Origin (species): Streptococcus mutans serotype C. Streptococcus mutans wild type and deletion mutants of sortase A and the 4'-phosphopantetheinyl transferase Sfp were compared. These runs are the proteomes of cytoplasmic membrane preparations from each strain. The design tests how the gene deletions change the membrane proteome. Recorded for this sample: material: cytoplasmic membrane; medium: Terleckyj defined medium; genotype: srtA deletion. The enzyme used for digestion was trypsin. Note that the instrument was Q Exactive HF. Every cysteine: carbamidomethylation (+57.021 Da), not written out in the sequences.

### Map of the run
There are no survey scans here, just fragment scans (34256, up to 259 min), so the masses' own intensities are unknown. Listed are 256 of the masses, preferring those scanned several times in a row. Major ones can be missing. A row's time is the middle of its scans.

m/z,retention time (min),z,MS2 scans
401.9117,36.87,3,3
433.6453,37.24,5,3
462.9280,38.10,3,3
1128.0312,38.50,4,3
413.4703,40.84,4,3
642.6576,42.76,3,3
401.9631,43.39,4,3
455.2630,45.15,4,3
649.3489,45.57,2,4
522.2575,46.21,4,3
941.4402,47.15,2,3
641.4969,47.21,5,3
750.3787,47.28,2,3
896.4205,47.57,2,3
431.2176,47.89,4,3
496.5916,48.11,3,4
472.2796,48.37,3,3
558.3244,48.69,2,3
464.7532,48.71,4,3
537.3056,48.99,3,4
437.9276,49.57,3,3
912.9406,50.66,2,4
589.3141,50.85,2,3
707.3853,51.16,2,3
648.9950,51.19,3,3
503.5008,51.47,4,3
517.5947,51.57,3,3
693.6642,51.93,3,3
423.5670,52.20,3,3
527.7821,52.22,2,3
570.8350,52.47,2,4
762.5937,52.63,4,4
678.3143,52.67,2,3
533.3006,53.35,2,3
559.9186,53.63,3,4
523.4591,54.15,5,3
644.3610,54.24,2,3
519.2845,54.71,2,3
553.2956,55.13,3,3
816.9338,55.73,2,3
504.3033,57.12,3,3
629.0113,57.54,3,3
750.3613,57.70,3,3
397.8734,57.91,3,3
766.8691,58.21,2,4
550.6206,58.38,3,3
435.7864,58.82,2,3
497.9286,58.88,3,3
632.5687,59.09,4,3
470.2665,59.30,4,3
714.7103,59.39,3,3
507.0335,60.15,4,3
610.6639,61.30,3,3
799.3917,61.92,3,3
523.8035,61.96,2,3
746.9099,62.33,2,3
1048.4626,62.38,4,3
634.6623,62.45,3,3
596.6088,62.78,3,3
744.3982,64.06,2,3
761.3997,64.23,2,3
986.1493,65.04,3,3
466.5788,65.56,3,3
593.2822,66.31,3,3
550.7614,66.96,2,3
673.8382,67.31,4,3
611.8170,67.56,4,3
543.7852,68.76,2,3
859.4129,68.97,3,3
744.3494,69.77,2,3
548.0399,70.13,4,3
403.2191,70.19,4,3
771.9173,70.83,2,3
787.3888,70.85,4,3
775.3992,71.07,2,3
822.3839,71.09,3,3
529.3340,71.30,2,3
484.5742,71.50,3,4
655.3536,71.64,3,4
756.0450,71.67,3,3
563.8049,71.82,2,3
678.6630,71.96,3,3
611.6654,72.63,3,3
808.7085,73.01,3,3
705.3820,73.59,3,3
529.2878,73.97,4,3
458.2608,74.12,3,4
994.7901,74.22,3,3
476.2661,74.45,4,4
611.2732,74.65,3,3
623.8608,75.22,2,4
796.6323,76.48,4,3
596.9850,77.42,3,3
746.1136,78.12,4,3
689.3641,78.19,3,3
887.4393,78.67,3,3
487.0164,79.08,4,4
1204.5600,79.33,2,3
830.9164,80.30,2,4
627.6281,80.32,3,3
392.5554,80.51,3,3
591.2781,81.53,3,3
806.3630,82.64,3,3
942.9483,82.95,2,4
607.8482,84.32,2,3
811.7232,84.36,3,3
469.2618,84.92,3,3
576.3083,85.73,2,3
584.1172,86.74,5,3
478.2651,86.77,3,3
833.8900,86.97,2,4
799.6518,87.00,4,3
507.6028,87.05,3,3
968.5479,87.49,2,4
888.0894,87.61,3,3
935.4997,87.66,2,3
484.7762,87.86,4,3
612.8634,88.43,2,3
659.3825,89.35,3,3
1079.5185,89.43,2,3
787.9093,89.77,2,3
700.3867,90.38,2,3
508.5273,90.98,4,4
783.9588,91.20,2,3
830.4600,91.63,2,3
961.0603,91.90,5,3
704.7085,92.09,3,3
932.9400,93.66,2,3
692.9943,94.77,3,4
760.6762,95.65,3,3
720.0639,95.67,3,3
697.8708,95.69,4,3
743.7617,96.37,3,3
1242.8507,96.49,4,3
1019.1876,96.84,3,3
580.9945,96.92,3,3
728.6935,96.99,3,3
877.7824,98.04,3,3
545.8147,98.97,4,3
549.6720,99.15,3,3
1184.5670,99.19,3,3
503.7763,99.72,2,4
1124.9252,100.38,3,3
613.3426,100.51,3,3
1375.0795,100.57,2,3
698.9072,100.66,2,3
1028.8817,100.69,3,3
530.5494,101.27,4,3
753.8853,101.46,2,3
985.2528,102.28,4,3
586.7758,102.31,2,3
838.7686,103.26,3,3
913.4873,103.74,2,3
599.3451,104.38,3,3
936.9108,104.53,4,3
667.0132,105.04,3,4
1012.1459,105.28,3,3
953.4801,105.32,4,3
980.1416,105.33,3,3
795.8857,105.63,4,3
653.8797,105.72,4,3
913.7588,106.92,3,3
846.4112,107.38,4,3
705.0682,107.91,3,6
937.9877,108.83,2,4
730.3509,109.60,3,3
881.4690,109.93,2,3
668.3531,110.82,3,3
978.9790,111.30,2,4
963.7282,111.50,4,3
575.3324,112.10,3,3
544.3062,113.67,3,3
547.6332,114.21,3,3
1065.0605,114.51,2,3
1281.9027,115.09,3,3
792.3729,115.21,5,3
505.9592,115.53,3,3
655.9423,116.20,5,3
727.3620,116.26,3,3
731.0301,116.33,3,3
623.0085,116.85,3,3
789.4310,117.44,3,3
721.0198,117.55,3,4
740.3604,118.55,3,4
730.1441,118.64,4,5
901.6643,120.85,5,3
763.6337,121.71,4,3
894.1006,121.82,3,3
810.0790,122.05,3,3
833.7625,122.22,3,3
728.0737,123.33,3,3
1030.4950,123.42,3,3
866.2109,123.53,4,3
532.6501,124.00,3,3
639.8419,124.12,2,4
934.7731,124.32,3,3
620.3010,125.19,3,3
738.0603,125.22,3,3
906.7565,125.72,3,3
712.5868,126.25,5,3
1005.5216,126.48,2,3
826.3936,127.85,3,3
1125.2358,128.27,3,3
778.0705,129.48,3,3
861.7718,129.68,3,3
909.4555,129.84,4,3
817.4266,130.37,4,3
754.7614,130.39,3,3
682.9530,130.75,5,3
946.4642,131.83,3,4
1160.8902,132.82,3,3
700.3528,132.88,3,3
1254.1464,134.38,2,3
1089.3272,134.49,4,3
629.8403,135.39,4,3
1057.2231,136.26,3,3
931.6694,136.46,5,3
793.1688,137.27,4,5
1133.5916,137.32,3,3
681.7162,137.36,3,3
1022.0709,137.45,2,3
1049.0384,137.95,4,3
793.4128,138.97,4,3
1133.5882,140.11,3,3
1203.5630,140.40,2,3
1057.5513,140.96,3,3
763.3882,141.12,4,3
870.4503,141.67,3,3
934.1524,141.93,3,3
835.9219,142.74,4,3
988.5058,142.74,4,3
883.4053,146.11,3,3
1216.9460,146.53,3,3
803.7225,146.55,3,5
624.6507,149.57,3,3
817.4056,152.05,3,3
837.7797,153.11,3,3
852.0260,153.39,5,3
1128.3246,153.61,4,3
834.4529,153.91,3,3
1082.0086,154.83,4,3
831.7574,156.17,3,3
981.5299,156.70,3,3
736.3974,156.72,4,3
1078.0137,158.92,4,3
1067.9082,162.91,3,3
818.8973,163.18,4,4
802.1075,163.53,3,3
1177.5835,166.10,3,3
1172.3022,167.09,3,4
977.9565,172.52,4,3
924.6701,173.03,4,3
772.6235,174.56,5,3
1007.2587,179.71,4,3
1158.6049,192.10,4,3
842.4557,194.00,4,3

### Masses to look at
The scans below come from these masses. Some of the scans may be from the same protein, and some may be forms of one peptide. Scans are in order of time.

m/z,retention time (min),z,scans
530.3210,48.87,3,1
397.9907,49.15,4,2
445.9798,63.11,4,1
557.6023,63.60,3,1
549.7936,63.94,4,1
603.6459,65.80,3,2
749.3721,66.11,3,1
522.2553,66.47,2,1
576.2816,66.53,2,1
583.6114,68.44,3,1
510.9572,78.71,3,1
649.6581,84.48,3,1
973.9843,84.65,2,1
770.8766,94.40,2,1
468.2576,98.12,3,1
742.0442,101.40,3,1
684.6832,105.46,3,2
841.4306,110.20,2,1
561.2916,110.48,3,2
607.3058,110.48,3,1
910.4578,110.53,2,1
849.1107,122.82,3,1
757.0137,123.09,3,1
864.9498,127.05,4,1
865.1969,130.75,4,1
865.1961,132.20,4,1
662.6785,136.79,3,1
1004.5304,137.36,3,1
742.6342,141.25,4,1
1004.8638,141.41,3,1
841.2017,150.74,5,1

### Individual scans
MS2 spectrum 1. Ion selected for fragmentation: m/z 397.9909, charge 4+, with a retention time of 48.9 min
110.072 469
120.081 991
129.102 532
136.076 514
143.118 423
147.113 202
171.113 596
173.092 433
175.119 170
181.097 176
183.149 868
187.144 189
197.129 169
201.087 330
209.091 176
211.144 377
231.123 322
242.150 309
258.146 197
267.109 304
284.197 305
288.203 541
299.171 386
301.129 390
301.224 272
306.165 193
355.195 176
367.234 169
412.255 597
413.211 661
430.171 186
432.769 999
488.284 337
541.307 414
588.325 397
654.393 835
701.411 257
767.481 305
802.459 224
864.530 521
Peak assignments:
imm. H 110.07
y1-18 129.10
a2 143.12
y1 147.11
b2 171.11
internal-AE-28 173.09
internal-PI-28 183.15
internal-AE 201.09
internal-PI 211.14
internal-LQ 242.15
y2-18 258.15
internal-HE 267.11
b3 284.20
internal-GLQ 299.17
b4 412.26
y3 413.21
y7(2+) 432.77
y8-18(2+) 488.28
y4 541.31
y5 654.39
y12-17(2+) 701.41
y6 767.48
y7 864.53
Proposed sequence: IGLQIAEPIIKHEK [high]
Source protein: ABC transporter ATP-binding protein (IGS65_006535, A0AAX1K1R1)

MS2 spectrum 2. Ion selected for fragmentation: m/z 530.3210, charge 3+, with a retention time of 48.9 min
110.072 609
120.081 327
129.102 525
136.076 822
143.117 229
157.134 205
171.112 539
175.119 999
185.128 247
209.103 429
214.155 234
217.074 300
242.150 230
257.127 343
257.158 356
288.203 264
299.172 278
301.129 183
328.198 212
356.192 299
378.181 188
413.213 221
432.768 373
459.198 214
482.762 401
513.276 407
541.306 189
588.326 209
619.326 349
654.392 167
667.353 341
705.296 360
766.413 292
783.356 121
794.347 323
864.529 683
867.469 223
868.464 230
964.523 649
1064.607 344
Same neutral mass as scan 1, at another charge and at about the same time. Recurring here: that scan's b2, y3, y4, y5, y7 and y7(2+).
Peak assignments:
imm. H 110.07
y1-18 129.10
a2 143.12
b2 171.11
internal-GLQ 299.17
y3 413.21
y7(2+) 432.77
y4 541.31
y5 654.39
y7 864.53
y9 1064.61
Proposed sequence: IGLQIAEPIIKHEK [fairly high]
Source protein: ABC transporter ATP-binding protein (IGS65_006535, A0AAX1K1R1)

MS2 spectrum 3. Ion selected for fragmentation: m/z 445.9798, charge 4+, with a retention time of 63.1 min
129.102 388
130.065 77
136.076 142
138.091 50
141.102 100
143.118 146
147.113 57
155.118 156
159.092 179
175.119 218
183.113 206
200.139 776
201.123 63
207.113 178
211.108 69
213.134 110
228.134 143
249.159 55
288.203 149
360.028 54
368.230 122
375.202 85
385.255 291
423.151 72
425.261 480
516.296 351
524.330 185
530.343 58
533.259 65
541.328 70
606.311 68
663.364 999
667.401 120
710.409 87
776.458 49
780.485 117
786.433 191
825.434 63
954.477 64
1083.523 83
Peak assignments:
imm. W 159.09
y1 175.12
a2 200.14
b2-17 211.11
y3(2+) 213.13
b2 228.13
y2 288.20
y3 425.26
y4 524.33
y8-18(2+) 533.26
y9(2+) 606.31
y5 710.41
y6 825.43
y7 954.48
y8 1083.52
Proposed sequence: NLNDLKEEDWVHIR [high]
Source protein: ABC transporter ATP-binding protein (IGS65_006535, A0AAX1K1R1)
Probable second peptide in the scan: NLFMPIR [z=2] - b3 375.20, y3 385.26, y4 516.30, y5 663.36

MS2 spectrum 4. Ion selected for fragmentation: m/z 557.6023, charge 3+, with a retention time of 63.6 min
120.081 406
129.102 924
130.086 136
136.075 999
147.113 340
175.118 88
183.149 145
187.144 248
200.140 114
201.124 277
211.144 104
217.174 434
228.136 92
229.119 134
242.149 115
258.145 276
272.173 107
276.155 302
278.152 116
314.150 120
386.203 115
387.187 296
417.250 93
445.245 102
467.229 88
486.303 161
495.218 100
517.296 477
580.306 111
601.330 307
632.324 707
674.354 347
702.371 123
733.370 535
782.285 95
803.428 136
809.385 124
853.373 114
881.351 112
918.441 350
Peak assignments:
imm. F 120.08
y1-18 129.10
y1-17 130.09
imm. Y 136.08
y1 147.11
a2 183.15
internal-DL-28 201.12
b2 211.14
internal-DL 229.12
internal-LQ 242.15
y2-18 258.15
y2 276.16
y3-18 386.20
y3-17 387.19
a4 417.25
b4 445.25
y4 517.30
y5 632.32
y6 733.37
b7 809.39
Proposed sequence: LPSFYSNETDLQEK [high]
Source protein: ABC transporter ATP-binding protein (IGS65_000435, A0AAX1K376)

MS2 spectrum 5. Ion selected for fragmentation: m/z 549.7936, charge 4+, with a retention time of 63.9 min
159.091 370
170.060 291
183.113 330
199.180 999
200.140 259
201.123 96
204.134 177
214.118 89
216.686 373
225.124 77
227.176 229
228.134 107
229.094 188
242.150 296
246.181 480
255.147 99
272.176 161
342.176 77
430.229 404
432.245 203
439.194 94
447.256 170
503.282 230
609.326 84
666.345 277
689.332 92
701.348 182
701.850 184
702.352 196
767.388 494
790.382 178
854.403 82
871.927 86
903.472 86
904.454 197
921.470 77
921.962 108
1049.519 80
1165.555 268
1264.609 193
Peak assignments:
a2 199.18
internal-QV-28 200.14
internal-VN 214.12
b2 227.18
internal-QV 228.13
internal-NN 229.09
internal-LQ 242.15
y2 246.18
internal-QVN 342.18
y4 432.25
y5 503.28
y6 666.35
y12(2+) 701.35
y12(2+) 13C 701.85
y12(2+) 13C2 702.35
y7 767.39
y15(2+) 871.93
y8 904.45
y16(2+) 921.47
y10 1165.56
y11 1264.61
Proposed sequence: ILQVNNLHVNFHTYAGEVK [high]
Source protein: ABC transporter ATP-binding protein (IGS65_006535, A0AAX1K1R1)

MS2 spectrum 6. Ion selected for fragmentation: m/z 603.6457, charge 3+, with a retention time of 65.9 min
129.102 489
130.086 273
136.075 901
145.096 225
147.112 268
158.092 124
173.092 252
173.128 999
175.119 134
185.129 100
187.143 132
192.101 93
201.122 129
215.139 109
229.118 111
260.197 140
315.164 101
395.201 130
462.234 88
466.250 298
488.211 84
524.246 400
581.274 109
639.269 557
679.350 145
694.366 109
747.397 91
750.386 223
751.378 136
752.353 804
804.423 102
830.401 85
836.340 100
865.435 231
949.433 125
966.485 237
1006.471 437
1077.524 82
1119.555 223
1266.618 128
Peak assignments: -
Proposed sequence: none found

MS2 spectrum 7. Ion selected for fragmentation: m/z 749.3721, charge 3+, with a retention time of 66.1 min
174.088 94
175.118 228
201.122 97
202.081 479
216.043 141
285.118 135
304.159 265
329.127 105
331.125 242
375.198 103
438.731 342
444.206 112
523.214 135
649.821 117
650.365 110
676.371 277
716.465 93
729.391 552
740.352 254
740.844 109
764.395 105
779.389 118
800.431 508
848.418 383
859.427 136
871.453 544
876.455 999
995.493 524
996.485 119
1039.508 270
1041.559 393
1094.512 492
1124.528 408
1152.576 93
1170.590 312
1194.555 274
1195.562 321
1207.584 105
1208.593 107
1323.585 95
Peak assignments:
a2 174.09
b2 202.08
b3 331.13
y3 375.20
y7(2+) 438.73
b4 444.21
internal-PFYD 523.21
y5 650.37
y7-17 859.43
y7 876.46
y8 1039.51
b9 1094.51
b10 1207.58
b10 13C 1208.59
Proposed sequence: NSELKPFYDIYPEKFNNK [high]
Source protein: Alpha-1,4 glucan phosphorylase (glgP, A0AAX1K2T9)

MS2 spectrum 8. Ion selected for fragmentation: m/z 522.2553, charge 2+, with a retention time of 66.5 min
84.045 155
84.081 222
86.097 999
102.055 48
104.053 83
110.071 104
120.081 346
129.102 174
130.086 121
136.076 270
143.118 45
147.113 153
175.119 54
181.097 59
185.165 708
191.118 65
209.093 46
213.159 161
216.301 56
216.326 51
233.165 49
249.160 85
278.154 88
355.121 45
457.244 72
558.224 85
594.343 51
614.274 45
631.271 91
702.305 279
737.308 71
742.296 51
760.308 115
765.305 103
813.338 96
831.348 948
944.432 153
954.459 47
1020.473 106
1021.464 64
Peak assignments:
imm. E-18 84.05
imm. L/I 86.10
imm. E 102.06
imm. Y 136.08
a2 185.17
b2 213.16
y4 355.12
y6 631.27
y7 702.31
y8-18 813.34
y8 831.35
y9 944.43
b9 954.46
Proposed sequence: VIEAYLGGEA and a sodium ion in place of a proton (+21.982 Da), position not fixed by the fragments [fairly high]
Source protein: ABC transporter ATP-binding protein (IGS65_000435, A0AAX1K376)

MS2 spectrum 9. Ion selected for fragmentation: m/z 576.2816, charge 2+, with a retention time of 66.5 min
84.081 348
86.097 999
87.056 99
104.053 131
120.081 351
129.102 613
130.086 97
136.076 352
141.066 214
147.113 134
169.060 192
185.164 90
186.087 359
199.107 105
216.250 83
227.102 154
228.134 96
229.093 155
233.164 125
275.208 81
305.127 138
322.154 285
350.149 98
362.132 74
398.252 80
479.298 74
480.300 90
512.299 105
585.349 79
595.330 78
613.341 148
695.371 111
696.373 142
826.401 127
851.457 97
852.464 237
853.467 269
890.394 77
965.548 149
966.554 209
Peak assignments: -
Proposed sequence: unidentified

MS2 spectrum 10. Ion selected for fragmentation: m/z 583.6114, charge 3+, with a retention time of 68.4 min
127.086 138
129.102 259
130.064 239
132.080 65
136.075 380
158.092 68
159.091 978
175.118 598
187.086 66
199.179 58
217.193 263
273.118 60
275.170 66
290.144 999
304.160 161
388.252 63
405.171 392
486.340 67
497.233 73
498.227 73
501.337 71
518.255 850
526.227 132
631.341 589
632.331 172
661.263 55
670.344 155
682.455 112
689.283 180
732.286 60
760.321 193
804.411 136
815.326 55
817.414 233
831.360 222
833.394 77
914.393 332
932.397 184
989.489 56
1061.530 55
Peak assignments:
imm. Y 136.08
y1-17 158.09
imm. W 159.09
y1 175.12
y2-17 273.12
y2 290.14
y3 405.17
a5 498.23
y4 518.26
b5 526.23
y5 631.34
b6 689.28
b7 760.32
y6 817.41
b8 831.36
b9-18 914.39
b9 932.40
y8 989.49
Proposed sequence: VSDSHYAATWLLDDR [high]
Source protein: ABC transporter ATP-binding protein (IGS65_006535, A0AAX1K1R1)

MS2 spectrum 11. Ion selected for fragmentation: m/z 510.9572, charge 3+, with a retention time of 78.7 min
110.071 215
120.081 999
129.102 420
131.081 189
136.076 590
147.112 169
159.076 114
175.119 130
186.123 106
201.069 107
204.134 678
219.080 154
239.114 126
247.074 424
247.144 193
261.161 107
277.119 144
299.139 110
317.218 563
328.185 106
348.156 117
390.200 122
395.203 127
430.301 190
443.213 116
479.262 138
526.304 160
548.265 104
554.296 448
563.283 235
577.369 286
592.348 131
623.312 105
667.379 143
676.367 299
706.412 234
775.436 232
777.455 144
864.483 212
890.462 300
Peak assignments:
imm. F 120.08
y1-18 129.10
internal-SA-28 131.08
imm. Y 136.08
y1 147.11
internal-SA 159.08
y2-18 186.12
y2 204.13
internal-FL 261.16
internal-EF 277.12
y3 317.22
internal-AEF 348.16
internal-EFL 390.20
y4 430.30
a4 526.30
b4 554.30
y5 577.37
b5 667.38
y6 706.41
y7 777.46
y8 864.48
Proposed sequence: KVYYISAEFLIGK [high]
Source protein: Alpha-1,4 glucan phosphorylase (glgP, A0AAX1K2T9)
Probable second peptide in the scan: MDVIDMIGK [z=2] - b2 247.07, y5 563.28, y6 676.37, y7 775.44, y8 890.46

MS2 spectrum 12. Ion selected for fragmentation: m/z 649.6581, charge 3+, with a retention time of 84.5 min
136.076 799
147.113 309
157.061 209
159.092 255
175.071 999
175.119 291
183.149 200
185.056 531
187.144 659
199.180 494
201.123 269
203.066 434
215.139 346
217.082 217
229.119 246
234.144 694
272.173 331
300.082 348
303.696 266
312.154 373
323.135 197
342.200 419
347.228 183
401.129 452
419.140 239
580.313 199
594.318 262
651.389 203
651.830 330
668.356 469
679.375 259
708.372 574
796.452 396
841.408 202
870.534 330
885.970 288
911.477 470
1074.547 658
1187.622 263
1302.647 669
Peak assignments: -
Proposed sequence: no peptide assigned

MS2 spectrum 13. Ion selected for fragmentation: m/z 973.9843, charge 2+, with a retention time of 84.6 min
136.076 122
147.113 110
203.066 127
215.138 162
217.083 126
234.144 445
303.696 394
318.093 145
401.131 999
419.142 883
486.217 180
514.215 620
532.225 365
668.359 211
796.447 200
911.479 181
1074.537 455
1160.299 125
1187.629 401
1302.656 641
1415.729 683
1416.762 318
Peak assignments:
imm. Y 136.08
y1 147.11
b2 203.07
internal-TI 215.14
internal-DT 217.08
y2 234.14
b3 318.09
b4-18 401.13
b4 419.14
b5-18 514.22
b5 532.23
y7 796.45
y8 911.48
y9 1074.54
y10 1187.63
y11 1302.66
y12 1415.73
Proposed sequence: DSDTIIDLYDK[Methyl]GTYVSK [very low]; else DSDTIIDLYD[Methyl]KGTYVSK [very low]
Source protein: Alpha-1,4 glucan phosphorylase (glgP, A0AAX1K2T9), if the peptide is right

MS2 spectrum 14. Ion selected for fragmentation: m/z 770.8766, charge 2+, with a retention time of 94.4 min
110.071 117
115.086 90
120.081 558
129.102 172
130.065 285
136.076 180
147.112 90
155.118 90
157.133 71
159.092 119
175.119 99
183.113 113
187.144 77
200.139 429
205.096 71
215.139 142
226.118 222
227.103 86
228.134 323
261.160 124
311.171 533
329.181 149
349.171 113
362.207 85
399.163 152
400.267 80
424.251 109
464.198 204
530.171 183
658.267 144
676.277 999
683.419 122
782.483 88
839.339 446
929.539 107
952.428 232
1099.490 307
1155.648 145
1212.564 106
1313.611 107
Peak assignments:
imm. F 120.08
y1-18 129.10
imm. Y 136.08
y1 147.11
internal-LT-28 187.14
a2 200.14
internal-LT 215.14
b2 228.13
internal-LF 261.16
b3-18 311.17
b3 329.18
y3 349.17
internal-TLF 362.21
b4-18 424.25
y4 464.20
internal-PDDSD 530.17
y6-18 658.27
y6 676.28
y7 839.34
y8 952.43
y9 1099.49
y10 1212.56
y11 1313.61
Proposed sequence: NLTLFLYPDDSDK [high]
Source protein: Alpha-1,4 glucan phosphorylase (glgP, A0AAX1K2T9)

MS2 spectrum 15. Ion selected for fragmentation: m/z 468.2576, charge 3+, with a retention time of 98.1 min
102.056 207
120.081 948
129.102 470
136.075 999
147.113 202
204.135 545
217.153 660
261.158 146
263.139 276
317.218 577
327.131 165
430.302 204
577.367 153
Against scan 11, this peptide measures about 128.10 Da lighter. The peaks in common include scan 11's y1, y2, y3, y4 and y5.
Peak assignments:
imm. E 102.06
imm. F 120.08
y1-18 129.10
imm. Y 136.08
y1 147.11
y2 204.14
internal-FL 261.16
b2 263.14
y3 317.22
internal-YY 327.13
y4 430.30
y5 577.37
Proposed sequence: VYYISAEFLIGK [high]
Source protein: Alpha-1,4 glucan phosphorylase (glgP, A0AAX1K2T9)

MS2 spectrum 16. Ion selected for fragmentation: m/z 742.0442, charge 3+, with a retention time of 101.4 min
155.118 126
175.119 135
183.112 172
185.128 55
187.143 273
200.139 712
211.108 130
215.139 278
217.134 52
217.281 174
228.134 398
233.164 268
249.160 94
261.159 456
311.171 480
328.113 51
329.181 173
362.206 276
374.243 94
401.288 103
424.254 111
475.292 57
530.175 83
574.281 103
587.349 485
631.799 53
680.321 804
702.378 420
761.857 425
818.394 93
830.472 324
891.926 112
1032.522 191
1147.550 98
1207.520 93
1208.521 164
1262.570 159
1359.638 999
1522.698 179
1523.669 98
Relative to scan 14, the neutral mass is about 683.37 Da heavier. Shared peaks include scan 14's b2 and b3. Shifted by that mass: scan 14's y1 to 830.47 (y7 here), y3 to 1032.52 (y9 here), y4 to 1147.55 (y10 here), y6 to 1359.64 (y12 here), y7 to 1522.70 (y13 here).
Peak assignments:
y1 175.12
internal-LT-28 187.14
a2 200.14
b2-17 211.11
internal-LT 215.14
b2 228.13
internal-LF-28 233.16
internal-LF 261.16
b3-18 311.17
internal-PDD 328.11
b3 329.18
internal-TLF 362.21
internal-LFL 374.24
y3 401.29
b4-18 424.25
internal-LTLF 475.29
internal-PDDSD 530.18
y10(2+) 574.28
y5 587.35
y11(2+) 631.80
y12(2+) 680.32
y6 702.38
y13(2+) 761.86
y14(2+) 818.39
y7 830.47
y15(2+) 891.93
y9 1032.52
y10 1147.55
y11 1262.57
y12 1359.64
y13 1522.70
Proposed sequence: NLTLFLYPDDSDKN[Deamidated]GELLR [high]
Source protein: Alpha-1,4 glucan phosphorylase (glgP, A0AAX1K2T9)

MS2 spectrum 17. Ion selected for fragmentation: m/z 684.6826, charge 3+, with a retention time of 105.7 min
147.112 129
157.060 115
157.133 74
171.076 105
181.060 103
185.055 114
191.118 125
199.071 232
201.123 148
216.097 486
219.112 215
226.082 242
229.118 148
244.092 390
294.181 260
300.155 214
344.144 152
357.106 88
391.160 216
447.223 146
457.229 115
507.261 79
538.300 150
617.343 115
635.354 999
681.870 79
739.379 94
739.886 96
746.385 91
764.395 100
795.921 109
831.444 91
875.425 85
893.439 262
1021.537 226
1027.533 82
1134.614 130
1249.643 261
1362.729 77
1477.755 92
Peak assignments:
y1 147.11
internal-FA-28 191.12
internal-LD-28 201.12
a2 216.10
internal-FA 219.11
b2-18 226.08
internal-LD 229.12
b2 244.09
y2 294.18
internal-ALD 300.16
internal-DID 344.14
b3 391.16
y7(2+) 447.22
internal-LDID 457.23
y4 538.30
y5 635.35
y11(2+) 681.87
y12(2+) 739.38
y12(2+) 13C 739.89
y6-18 746.39
y6 764.40
y13(2+) 795.92
y14(2+) 831.44
y7-18 875.43
y7 893.44
y8 1021.54
y9 1134.61
y10 1249.64
y11 1362.73
y12 1477.76
Proposed sequence: NEFALDIDLKEEPPFFK [high]
Source protein: ABC transporter ATP-binding protein (IGS65_006535, A0AAX1K1R1)

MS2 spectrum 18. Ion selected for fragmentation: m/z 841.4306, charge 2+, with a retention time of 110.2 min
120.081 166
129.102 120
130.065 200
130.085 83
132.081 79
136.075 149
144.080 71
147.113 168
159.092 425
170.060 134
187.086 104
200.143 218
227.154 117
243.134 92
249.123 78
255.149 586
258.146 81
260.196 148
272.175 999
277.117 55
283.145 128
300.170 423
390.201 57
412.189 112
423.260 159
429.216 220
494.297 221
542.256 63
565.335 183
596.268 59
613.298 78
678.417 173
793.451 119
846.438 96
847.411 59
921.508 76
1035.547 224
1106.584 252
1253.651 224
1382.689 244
Peak assignments:
imm. F 120.08
y1-18 129.10
y1-17 130.09
imm. Y 136.08
y1 147.11
imm. W 159.09
internal-LE 243.13
internal-EF-28 249.12
y2 260.20
a2 272.18
internal-EF 277.12
b2 300.17
internal-LEF 390.20
y3 423.26
b3 429.22
y4 494.30
y5 565.34
y6 678.42
y7 793.45
y8 921.51
y9 1035.55
y10 1106.58
y11 1253.65
y12 1382.69
Proposed sequence: WLEFANQDLAAYIK [high]
Source protein: Alpha-1,4 glucan phosphorylase (glgP, A0AAX1K2T9)

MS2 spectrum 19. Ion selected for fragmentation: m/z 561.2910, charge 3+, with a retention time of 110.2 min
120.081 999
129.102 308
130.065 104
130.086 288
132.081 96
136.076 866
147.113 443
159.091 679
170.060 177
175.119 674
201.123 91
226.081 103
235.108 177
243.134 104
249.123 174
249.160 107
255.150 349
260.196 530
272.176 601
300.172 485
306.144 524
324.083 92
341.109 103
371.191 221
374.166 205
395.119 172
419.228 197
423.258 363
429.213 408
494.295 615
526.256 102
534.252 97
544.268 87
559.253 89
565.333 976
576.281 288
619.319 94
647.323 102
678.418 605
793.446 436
The same neutral mass as scan 18, at another charge and at about the same time. Recurring here: scan 18's b3, y1, y2, y3, y4, y5, y6 and y7.
Peak assignments:
imm. F 120.08
y1-18 129.10
y1-17 130.09
imm. Y 136.08
y1 147.11
imm. W 159.09
internal-AY 235.11
internal-LE 243.13
y2 260.20
a2 272.18
b2 300.17
internal-AAY 306.14
internal-DLAA 371.19
internal-LAAY 419.23
y3 423.26
b3 429.21
y4 494.30
y5 565.33
b4 576.28
a5 619.32
b5 647.32
y6 678.42
y7 793.45
Proposed sequence: WLEFANQDLAAYIK [high]
Source protein: Alpha-1,4 glucan phosphorylase (glgP, A0AAX1K2T9)

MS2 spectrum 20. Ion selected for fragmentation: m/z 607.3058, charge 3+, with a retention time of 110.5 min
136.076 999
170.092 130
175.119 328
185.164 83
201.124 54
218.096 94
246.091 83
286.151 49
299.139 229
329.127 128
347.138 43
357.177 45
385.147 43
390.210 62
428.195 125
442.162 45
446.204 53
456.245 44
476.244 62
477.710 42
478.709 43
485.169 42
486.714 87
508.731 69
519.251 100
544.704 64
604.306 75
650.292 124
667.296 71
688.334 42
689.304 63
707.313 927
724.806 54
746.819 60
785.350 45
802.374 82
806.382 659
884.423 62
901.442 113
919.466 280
Peak assignments:
y1 175.12
internal-TV 201.12
a2 218.10
b2 246.09
b3-18 329.13
b3 347.14
internal-IEN 357.18
y3 390.21
b4-18 428.20
b4 446.20
internal-VIEN 456.25
y4 519.25
y5 650.29
b6 688.33
y6-18 689.30
y6 707.31
b7-17 785.35
b7 802.37
y7 806.38
b8-17 884.42
b8 901.44
y8 919.47
Proposed sequence: NMTVIENVLVGMENTR [high]
Source protein: ABC transporter ATP-binding protein (IGS65_000435, A0AAX1K376)

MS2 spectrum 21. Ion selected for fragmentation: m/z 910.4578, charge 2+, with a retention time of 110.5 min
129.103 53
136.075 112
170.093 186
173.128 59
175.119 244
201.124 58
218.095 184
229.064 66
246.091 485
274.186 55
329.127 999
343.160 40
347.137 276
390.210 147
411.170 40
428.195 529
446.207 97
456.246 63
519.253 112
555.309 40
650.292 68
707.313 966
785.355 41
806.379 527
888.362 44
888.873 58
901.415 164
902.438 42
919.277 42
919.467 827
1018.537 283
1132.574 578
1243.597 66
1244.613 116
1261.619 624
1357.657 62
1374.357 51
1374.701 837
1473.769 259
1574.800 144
Same neutral mass as scan 20, at another charge and at about the same time. The peaks in common include that scan's b4, y1, y3, y4, y5, y6, y7 and y8.
Peak assignments:
internal-TV-28 173.13
y1 175.12
internal-TV 201.12
a2 218.10
b2-17 229.06
b2 246.09
b3-18 329.13
internal-ENV 343.16
b3 347.14
y3 390.21
b4-18 428.20
b4 446.21
internal-VIEN 456.25
y4 519.25
y5 650.29
y6 707.31
b7-17 785.36
y7 806.38
y8-17 902.44
y8 919.47
y9 1018.54
y10 1132.57
y11-18 1243.60
y11 1261.62
y12 1374.70
y13 1473.77
y14 1574.80
Proposed sequence: NMTVIENVLVGMENTR [high]
Source protein: ABC transporter ATP-binding protein (IGS65_000435, A0AAX1K376)

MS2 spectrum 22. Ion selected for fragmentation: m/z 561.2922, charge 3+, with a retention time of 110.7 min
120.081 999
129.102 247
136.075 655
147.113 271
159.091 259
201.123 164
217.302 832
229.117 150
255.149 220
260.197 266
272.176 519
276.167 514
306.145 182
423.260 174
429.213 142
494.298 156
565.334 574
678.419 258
The same precursor as scan 19. Recurring here: scan 19's b3, y1, y2, y3, y4, y5 and y6.
Peak assignments:
imm. F 120.08
y1-18 129.10
imm. Y 136.08
y1 147.11
imm. W 159.09
internal-DL-28 201.12
internal-DL 229.12
y2 260.20
a2 272.18
internal-AAY 306.15
y3 423.26
b3 429.21
y4 494.30
y5 565.33
y6 678.42
Proposed sequence: WLEFANQDLAAYIK [high]
Source protein: Alpha-1,4 glucan phosphorylase (glgP, A0AAX1K2T9)

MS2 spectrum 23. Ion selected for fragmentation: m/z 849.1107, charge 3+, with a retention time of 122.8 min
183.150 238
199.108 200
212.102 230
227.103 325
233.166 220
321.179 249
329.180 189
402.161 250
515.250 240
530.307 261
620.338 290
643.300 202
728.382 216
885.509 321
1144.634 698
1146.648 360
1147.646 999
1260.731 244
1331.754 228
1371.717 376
Peak assignments:
internal-QLS 329.18
internal-SNEA 402.16
y4 530.31
b6 643.30
y7 885.51
y9 1147.65
y10 1260.73
y11 1331.75
Proposed sequence: TGQNLEQLSNEAIYVQ[Deamidated]LLHFVK [fairly high]
Source protein: Alpha-1,4 glucan phosphorylase (glgP, A0AAX1K2T9)

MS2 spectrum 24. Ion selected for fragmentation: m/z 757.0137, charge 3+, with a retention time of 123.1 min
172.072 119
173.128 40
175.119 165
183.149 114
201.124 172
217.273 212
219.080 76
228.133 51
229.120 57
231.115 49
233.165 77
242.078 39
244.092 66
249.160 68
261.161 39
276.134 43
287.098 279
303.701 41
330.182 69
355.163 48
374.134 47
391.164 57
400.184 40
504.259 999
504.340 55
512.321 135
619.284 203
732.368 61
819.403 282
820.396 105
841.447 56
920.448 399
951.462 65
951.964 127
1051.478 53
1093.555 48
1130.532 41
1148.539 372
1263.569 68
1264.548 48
Peak assignments:
b2 172.07
internal-IS-28 173.13
y1 175.12
internal-IS 201.12
internal-SM 219.08
internal-DI 229.12
internal-IF-28 233.17
internal-QD 244.09
internal-IF 261.16
internal-FQ 276.13
b3 287.10
b4 400.18
y4 504.26
y5 619.28
y6 732.37
y7 819.40
y8 920.45
y9 1051.48
y10-18 1130.53
y10 1148.54
y11 1263.57
Proposed sequence: GNDISMIFQDPMTSLDPTMR [high]
Source protein: ABC transporter ATP-binding protein (IGS65_006535, A0AAX1K1R1)

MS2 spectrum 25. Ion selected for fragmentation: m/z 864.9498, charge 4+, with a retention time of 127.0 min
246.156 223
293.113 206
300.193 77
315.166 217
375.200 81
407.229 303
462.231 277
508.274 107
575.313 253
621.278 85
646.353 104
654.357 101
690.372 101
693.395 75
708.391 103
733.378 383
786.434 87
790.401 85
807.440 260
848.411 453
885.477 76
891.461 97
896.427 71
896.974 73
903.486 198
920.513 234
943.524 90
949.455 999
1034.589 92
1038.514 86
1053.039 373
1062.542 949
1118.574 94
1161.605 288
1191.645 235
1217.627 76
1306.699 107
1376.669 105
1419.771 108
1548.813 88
Peak assignments:
internal-LFN 375.20
y3 407.23
y4 508.27
b6 690.37
y6 693.40
b7-17 786.43
y7-17 790.40
y7 807.44
y8-17 903.49
y8 920.51
b9-18 943.52
y20(2+) 1053.04
y12 1306.70
y13 1419.77
y14 1548.81
Proposed sequence: TTLFNLLTGVYEPSEGSVELDGTLLNGKTPYK [fairly high]
Source protein: ABC transporter ATP-binding protein (IGS65_000435, A0AAX1K376)

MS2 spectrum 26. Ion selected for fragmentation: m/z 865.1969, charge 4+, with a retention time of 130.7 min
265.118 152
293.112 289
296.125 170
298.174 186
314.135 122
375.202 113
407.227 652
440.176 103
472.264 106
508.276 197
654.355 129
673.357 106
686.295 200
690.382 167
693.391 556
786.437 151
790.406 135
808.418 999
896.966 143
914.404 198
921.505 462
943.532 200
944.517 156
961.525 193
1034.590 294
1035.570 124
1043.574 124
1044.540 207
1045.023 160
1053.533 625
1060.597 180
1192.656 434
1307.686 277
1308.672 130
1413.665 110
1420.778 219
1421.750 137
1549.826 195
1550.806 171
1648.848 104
Compared with scan 25, the neutral mass is about 0.99 Da heavier. Shared peaks include that scan's b6, y3, y4 and y6. Shifted by that mass: scan 25's y7 to 808.42, y8 to 921.51, y12 to 1307.69, y13 to 1420.78, y14 to 1549.83.
Peak assignments:
internal-YE-28 265.12
internal-YE 293.11
internal-EPS-18 296.13
b3-18 298.17
internal-EPS 314.14
internal-LFN 375.20
y3 407.23
y4 508.28
y12(2+) 654.36
b6-17 673.36
b6 690.38
y6 693.39
b7-17 786.44
y7-18 790.41
y7 808.42
y17(2+) 896.97
y8 921.51
b9-18 943.53
b9-17 944.52
b9 961.53
y9 1034.59
b10-17 1043.57
y20-18(2+) 1044.54
y20-17(2+) 1045.02
y20(2+) 1053.53
b10 1060.60
y11 1192.66
y12 1307.69
y13 1420.78
y14 1549.83
Proposed sequence: TTLFNLLTGVYEPSEGSVELDGTLLN[Deamidated]GKTPYK [high]
Source protein: ABC transporter ATP-binding protein (IGS65_000435, A0AAX1K376)

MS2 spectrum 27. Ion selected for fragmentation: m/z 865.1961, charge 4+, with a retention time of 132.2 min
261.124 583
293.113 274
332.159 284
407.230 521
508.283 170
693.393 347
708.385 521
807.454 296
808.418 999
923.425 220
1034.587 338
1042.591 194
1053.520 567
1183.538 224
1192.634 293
Same precursor as scan 26. Shared peaks include scan 26's y3, y4, y6, y7, y9, y11 and y20(2+).
Peak assignments:
internal-PY 261.12
internal-YE 293.11
y3 407.23
y4 508.28
y6 693.39
y7 808.42
y9 1034.59
b10-18 1042.59
y20(2+) 1053.52
y11 1192.63
Proposed sequence: TTLFNLLTGVYEPSEGSVELDGTLLN[Deamidated]GKTPYK [low]
Source protein: ABC transporter ATP-binding protein (IGS65_000435, A0AAX1K376), if the peptide is right

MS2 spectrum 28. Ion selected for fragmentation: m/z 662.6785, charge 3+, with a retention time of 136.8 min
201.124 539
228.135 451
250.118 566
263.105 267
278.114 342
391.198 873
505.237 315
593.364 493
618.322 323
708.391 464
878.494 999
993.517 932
Peak assignments:
internal-LN 228.14
a2 250.12
b2 278.11
b3 391.20
b4 505.24
y5 593.36
b5 618.32
y6 708.39
y8 878.49
b8 993.52
Proposed sequence: NYLNLFDIDGLDYGLIK [high]
Source protein: Alpha-1,4 glucan phosphorylase (glgP, A0AAX1K2T9)

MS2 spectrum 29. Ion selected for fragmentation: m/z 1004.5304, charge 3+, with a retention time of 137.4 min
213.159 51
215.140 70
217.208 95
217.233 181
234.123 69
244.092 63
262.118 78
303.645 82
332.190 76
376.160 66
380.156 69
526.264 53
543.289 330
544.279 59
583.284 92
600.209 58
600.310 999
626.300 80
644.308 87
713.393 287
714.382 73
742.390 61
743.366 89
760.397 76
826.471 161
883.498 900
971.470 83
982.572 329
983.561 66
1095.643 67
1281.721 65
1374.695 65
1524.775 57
Peak assignments:
internal-LV 213.16
internal-LT 215.14
a2 234.12
internal-NE 244.09
b2 262.12
y4 332.19
b4 376.16
y6-17 526.26
y6 543.29
y7-17 583.28
y7 600.31
b7-17 644.31
y8 713.39
b8-18 742.39
b8-17 743.37
b8 760.40
y9 826.47
y10 883.50
y11 982.57
y12 1095.64
y14 1281.72
b14 1374.70
y16 1524.78
Proposed sequence: NFGGLTAVGDVTLELNEGELVGLIGPNGAGK [fairly high]
Source protein: ABC transporter ATP-binding protein (IGS65_000435, A0AAX1K376)

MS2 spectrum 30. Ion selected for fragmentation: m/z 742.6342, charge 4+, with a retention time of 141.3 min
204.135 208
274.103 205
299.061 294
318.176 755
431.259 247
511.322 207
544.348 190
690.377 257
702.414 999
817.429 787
Relative to scan 25, this peptide measures about 489.26 Da lighter. The peaks in common include that scan's b6. Shifted by that mass: scan 25's y6 to 204.14 (y2 here), y7 to 318.18 (y3 here), y8 to 431.26 (y4 here), y12 to 817.43 (y8 here).
Peak assignments:
y2 204.14
internal-SEG 274.10
y3 318.18
y4 431.26
y5 544.35
b6 690.38
y7 702.41
y8 817.43
Proposed sequence: TTLFNLLTGVYEPSEGSVELDGTLLNGK [fairly high]
Source protein: ABC transporter ATP-binding protein (IGS65_000435, A0AAX1K376)

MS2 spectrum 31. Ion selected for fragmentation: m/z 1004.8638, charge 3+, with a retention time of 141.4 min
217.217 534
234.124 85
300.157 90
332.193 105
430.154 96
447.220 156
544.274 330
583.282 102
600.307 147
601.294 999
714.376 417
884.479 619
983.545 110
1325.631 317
Peak assignments:
a2 234.12
internal-GEL 300.16
y4 332.19
internal-NEGE 430.15
y5 447.22
y6 544.27
y7 601.29
y8 714.38
y10 884.48
y11 983.55
Proposed sequence: NFGGLTAVGDVTLELNEGELVGLIGPN[Deamidated]GAGK [low]
Source protein: ABC transporter ATP-binding protein (IGS65_000435, A0AAX1K376), if the peptide is right

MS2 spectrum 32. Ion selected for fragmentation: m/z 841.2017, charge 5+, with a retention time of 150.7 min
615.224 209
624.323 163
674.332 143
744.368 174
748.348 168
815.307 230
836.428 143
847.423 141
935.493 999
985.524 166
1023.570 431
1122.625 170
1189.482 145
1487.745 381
Peak assignments:
b5 615.22
y12(2+) 744.37
b7 815.31
y14(2+) 836.43
y16(2+) 935.49
y8 1023.57
y9 1122.63
b10 1189.48
y12 1487.75
Proposed sequence: DNQQEAEPNYWIEDDSWLVPTAISYDVPFRDFTLK [low]
Source protein: Alpha-1,4 glucan phosphorylase (glgP, A0AAX1K2T9), if the peptide is right

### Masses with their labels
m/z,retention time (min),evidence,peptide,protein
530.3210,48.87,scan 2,IGLQIAEPIIKHEK,ABC transporter ATP-binding protein (A0AAX1K1R1)
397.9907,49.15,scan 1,IGLQIAEPIIKHEK,ABC transporter ATP-binding protein (A0AAX1K1R1)
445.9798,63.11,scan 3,NLNDLKEEDWVHIR,ABC transporter ATP-binding protein (A0AAX1K1R1)
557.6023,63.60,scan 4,LPSFYSNETDLQEK,ABC transporter ATP-binding protein (A0AAX1K376)
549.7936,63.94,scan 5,ILQVNNLHVNFHTYAGEVK,ABC transporter ATP-binding protein (A0AAX1K1R1)
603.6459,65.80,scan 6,unknown,-
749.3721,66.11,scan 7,NSELKPFYDIYPEKFNNK,glgP
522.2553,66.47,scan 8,"VIEAYLGGEA plus a sodium ion in place of a proton (+21.982 Da), site not determined",ABC transporter ATP-binding protein (A0AAX1K376)
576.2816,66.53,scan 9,unknown,-
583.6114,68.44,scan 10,VSDSHYAATWLLDDR,ABC transporter ATP-binding protein (A0AAX1K1R1)
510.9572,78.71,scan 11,KVYYISAEFLIGK,glgP
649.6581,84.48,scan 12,unknown,-
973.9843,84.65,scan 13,DSDTIIDLYDK[Methyl]GTYVSK (only a guess),"glgP, if the peptide is right"
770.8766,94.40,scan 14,NLTLFLYPDDSDK,glgP
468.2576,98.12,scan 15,VYYISAEFLIGK,glgP
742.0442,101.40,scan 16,NLTLFLYPDDSDKN[Deamidated]GELLR,glgP
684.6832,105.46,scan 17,NEFALDIDLKEEPPFFK,ABC transporter ATP-binding protein (A0AAX1K1R1)
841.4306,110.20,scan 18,WLEFANQDLAAYIK,glgP
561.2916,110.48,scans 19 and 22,WLEFANQDLAAYIK,glgP
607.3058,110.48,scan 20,NMTVIENVLVGMENTR,ABC transporter ATP-binding protein (A0AAX1K376)
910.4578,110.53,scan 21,NMTVIENVLVGMENTR,ABC transporter ATP-binding protein (A0AAX1K376)
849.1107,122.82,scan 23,TGQNLEQLSNEAIYVQ[Deamidated]LLHFVK,glgP
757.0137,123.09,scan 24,GNDISMIFQDPMTSLDPTMR,ABC transporter ATP-binding protein (A0AAX1K1R1)
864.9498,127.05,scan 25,TTLFNLLTGVYEPSEGSVELDGTLLNGKTPYK,ABC transporter ATP-binding protein (A0AAX1K376)
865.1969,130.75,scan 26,TTLFNLLTGVYEPSEGSVELDGTLLN[Deamidated]GKTPYK,ABC transporter ATP-binding protein (A0AAX1K376)
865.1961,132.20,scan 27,TTLFNLLTGVYEPSEGSVELDGTLLN[Deamidated]GKTPYK (uncertain),"ABC transporter ATP-binding protein (A0AAX1K376), if the peptide is right"
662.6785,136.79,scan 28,NYLNLFDIDGLDYGLIK,glgP
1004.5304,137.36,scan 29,NFGGLTAVGDVTLELNEGELVGLIGPNGAGK,ABC transporter ATP-binding protein (A0AAX1K376)
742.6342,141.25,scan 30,TTLFNLLTGVYEPSEGSVELDGTLLNGK,ABC transporter ATP-binding protein (A0AAX1K376)
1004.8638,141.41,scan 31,NFGGLTAVGDVTLELNEGELVGLIGPN[Deamidated]GAGK (uncertain),"ABC transporter ATP-binding protein (A0AAX1K376), if the peptide is right"
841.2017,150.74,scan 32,DNQQEAEPNYWIEDDSWLVPTAISYDVPFRDFTLK (uncertain),"glgP, if the peptide is right"

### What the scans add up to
- Scans 1, 2, 3, 5, 10, 17 and 24: 6 peptides of ABC transporter ATP-binding protein (IGS65_006535, A0AAX1K1R1). These scans cover residues 6-24, 76-123 and 292-323 of its 350 residues.
- Scans 4, 8, 20, 21, 25, 26, 29 and 30: 6 peptides of ABC transporter ATP-binding protein (IGS65_000435, A0AAX1K376). These scans cover residues 12-74, 92-107, 118-131 and 245-254 of its 254 residues. Scans 27 and 31 may belong here too.
- Scans 7, 11, 14, 15, 16, 18, 19, 22, 23 and 28: 8 peptides of Alpha-1,4 glucan phosphorylase (glgP, A0AAX1K2T9). These scans cover residues 16-37, 51-63, 193-209, 222-240, 394-411 and 420-433 of its 758 residues. Scans 13 and 32 may belong here too.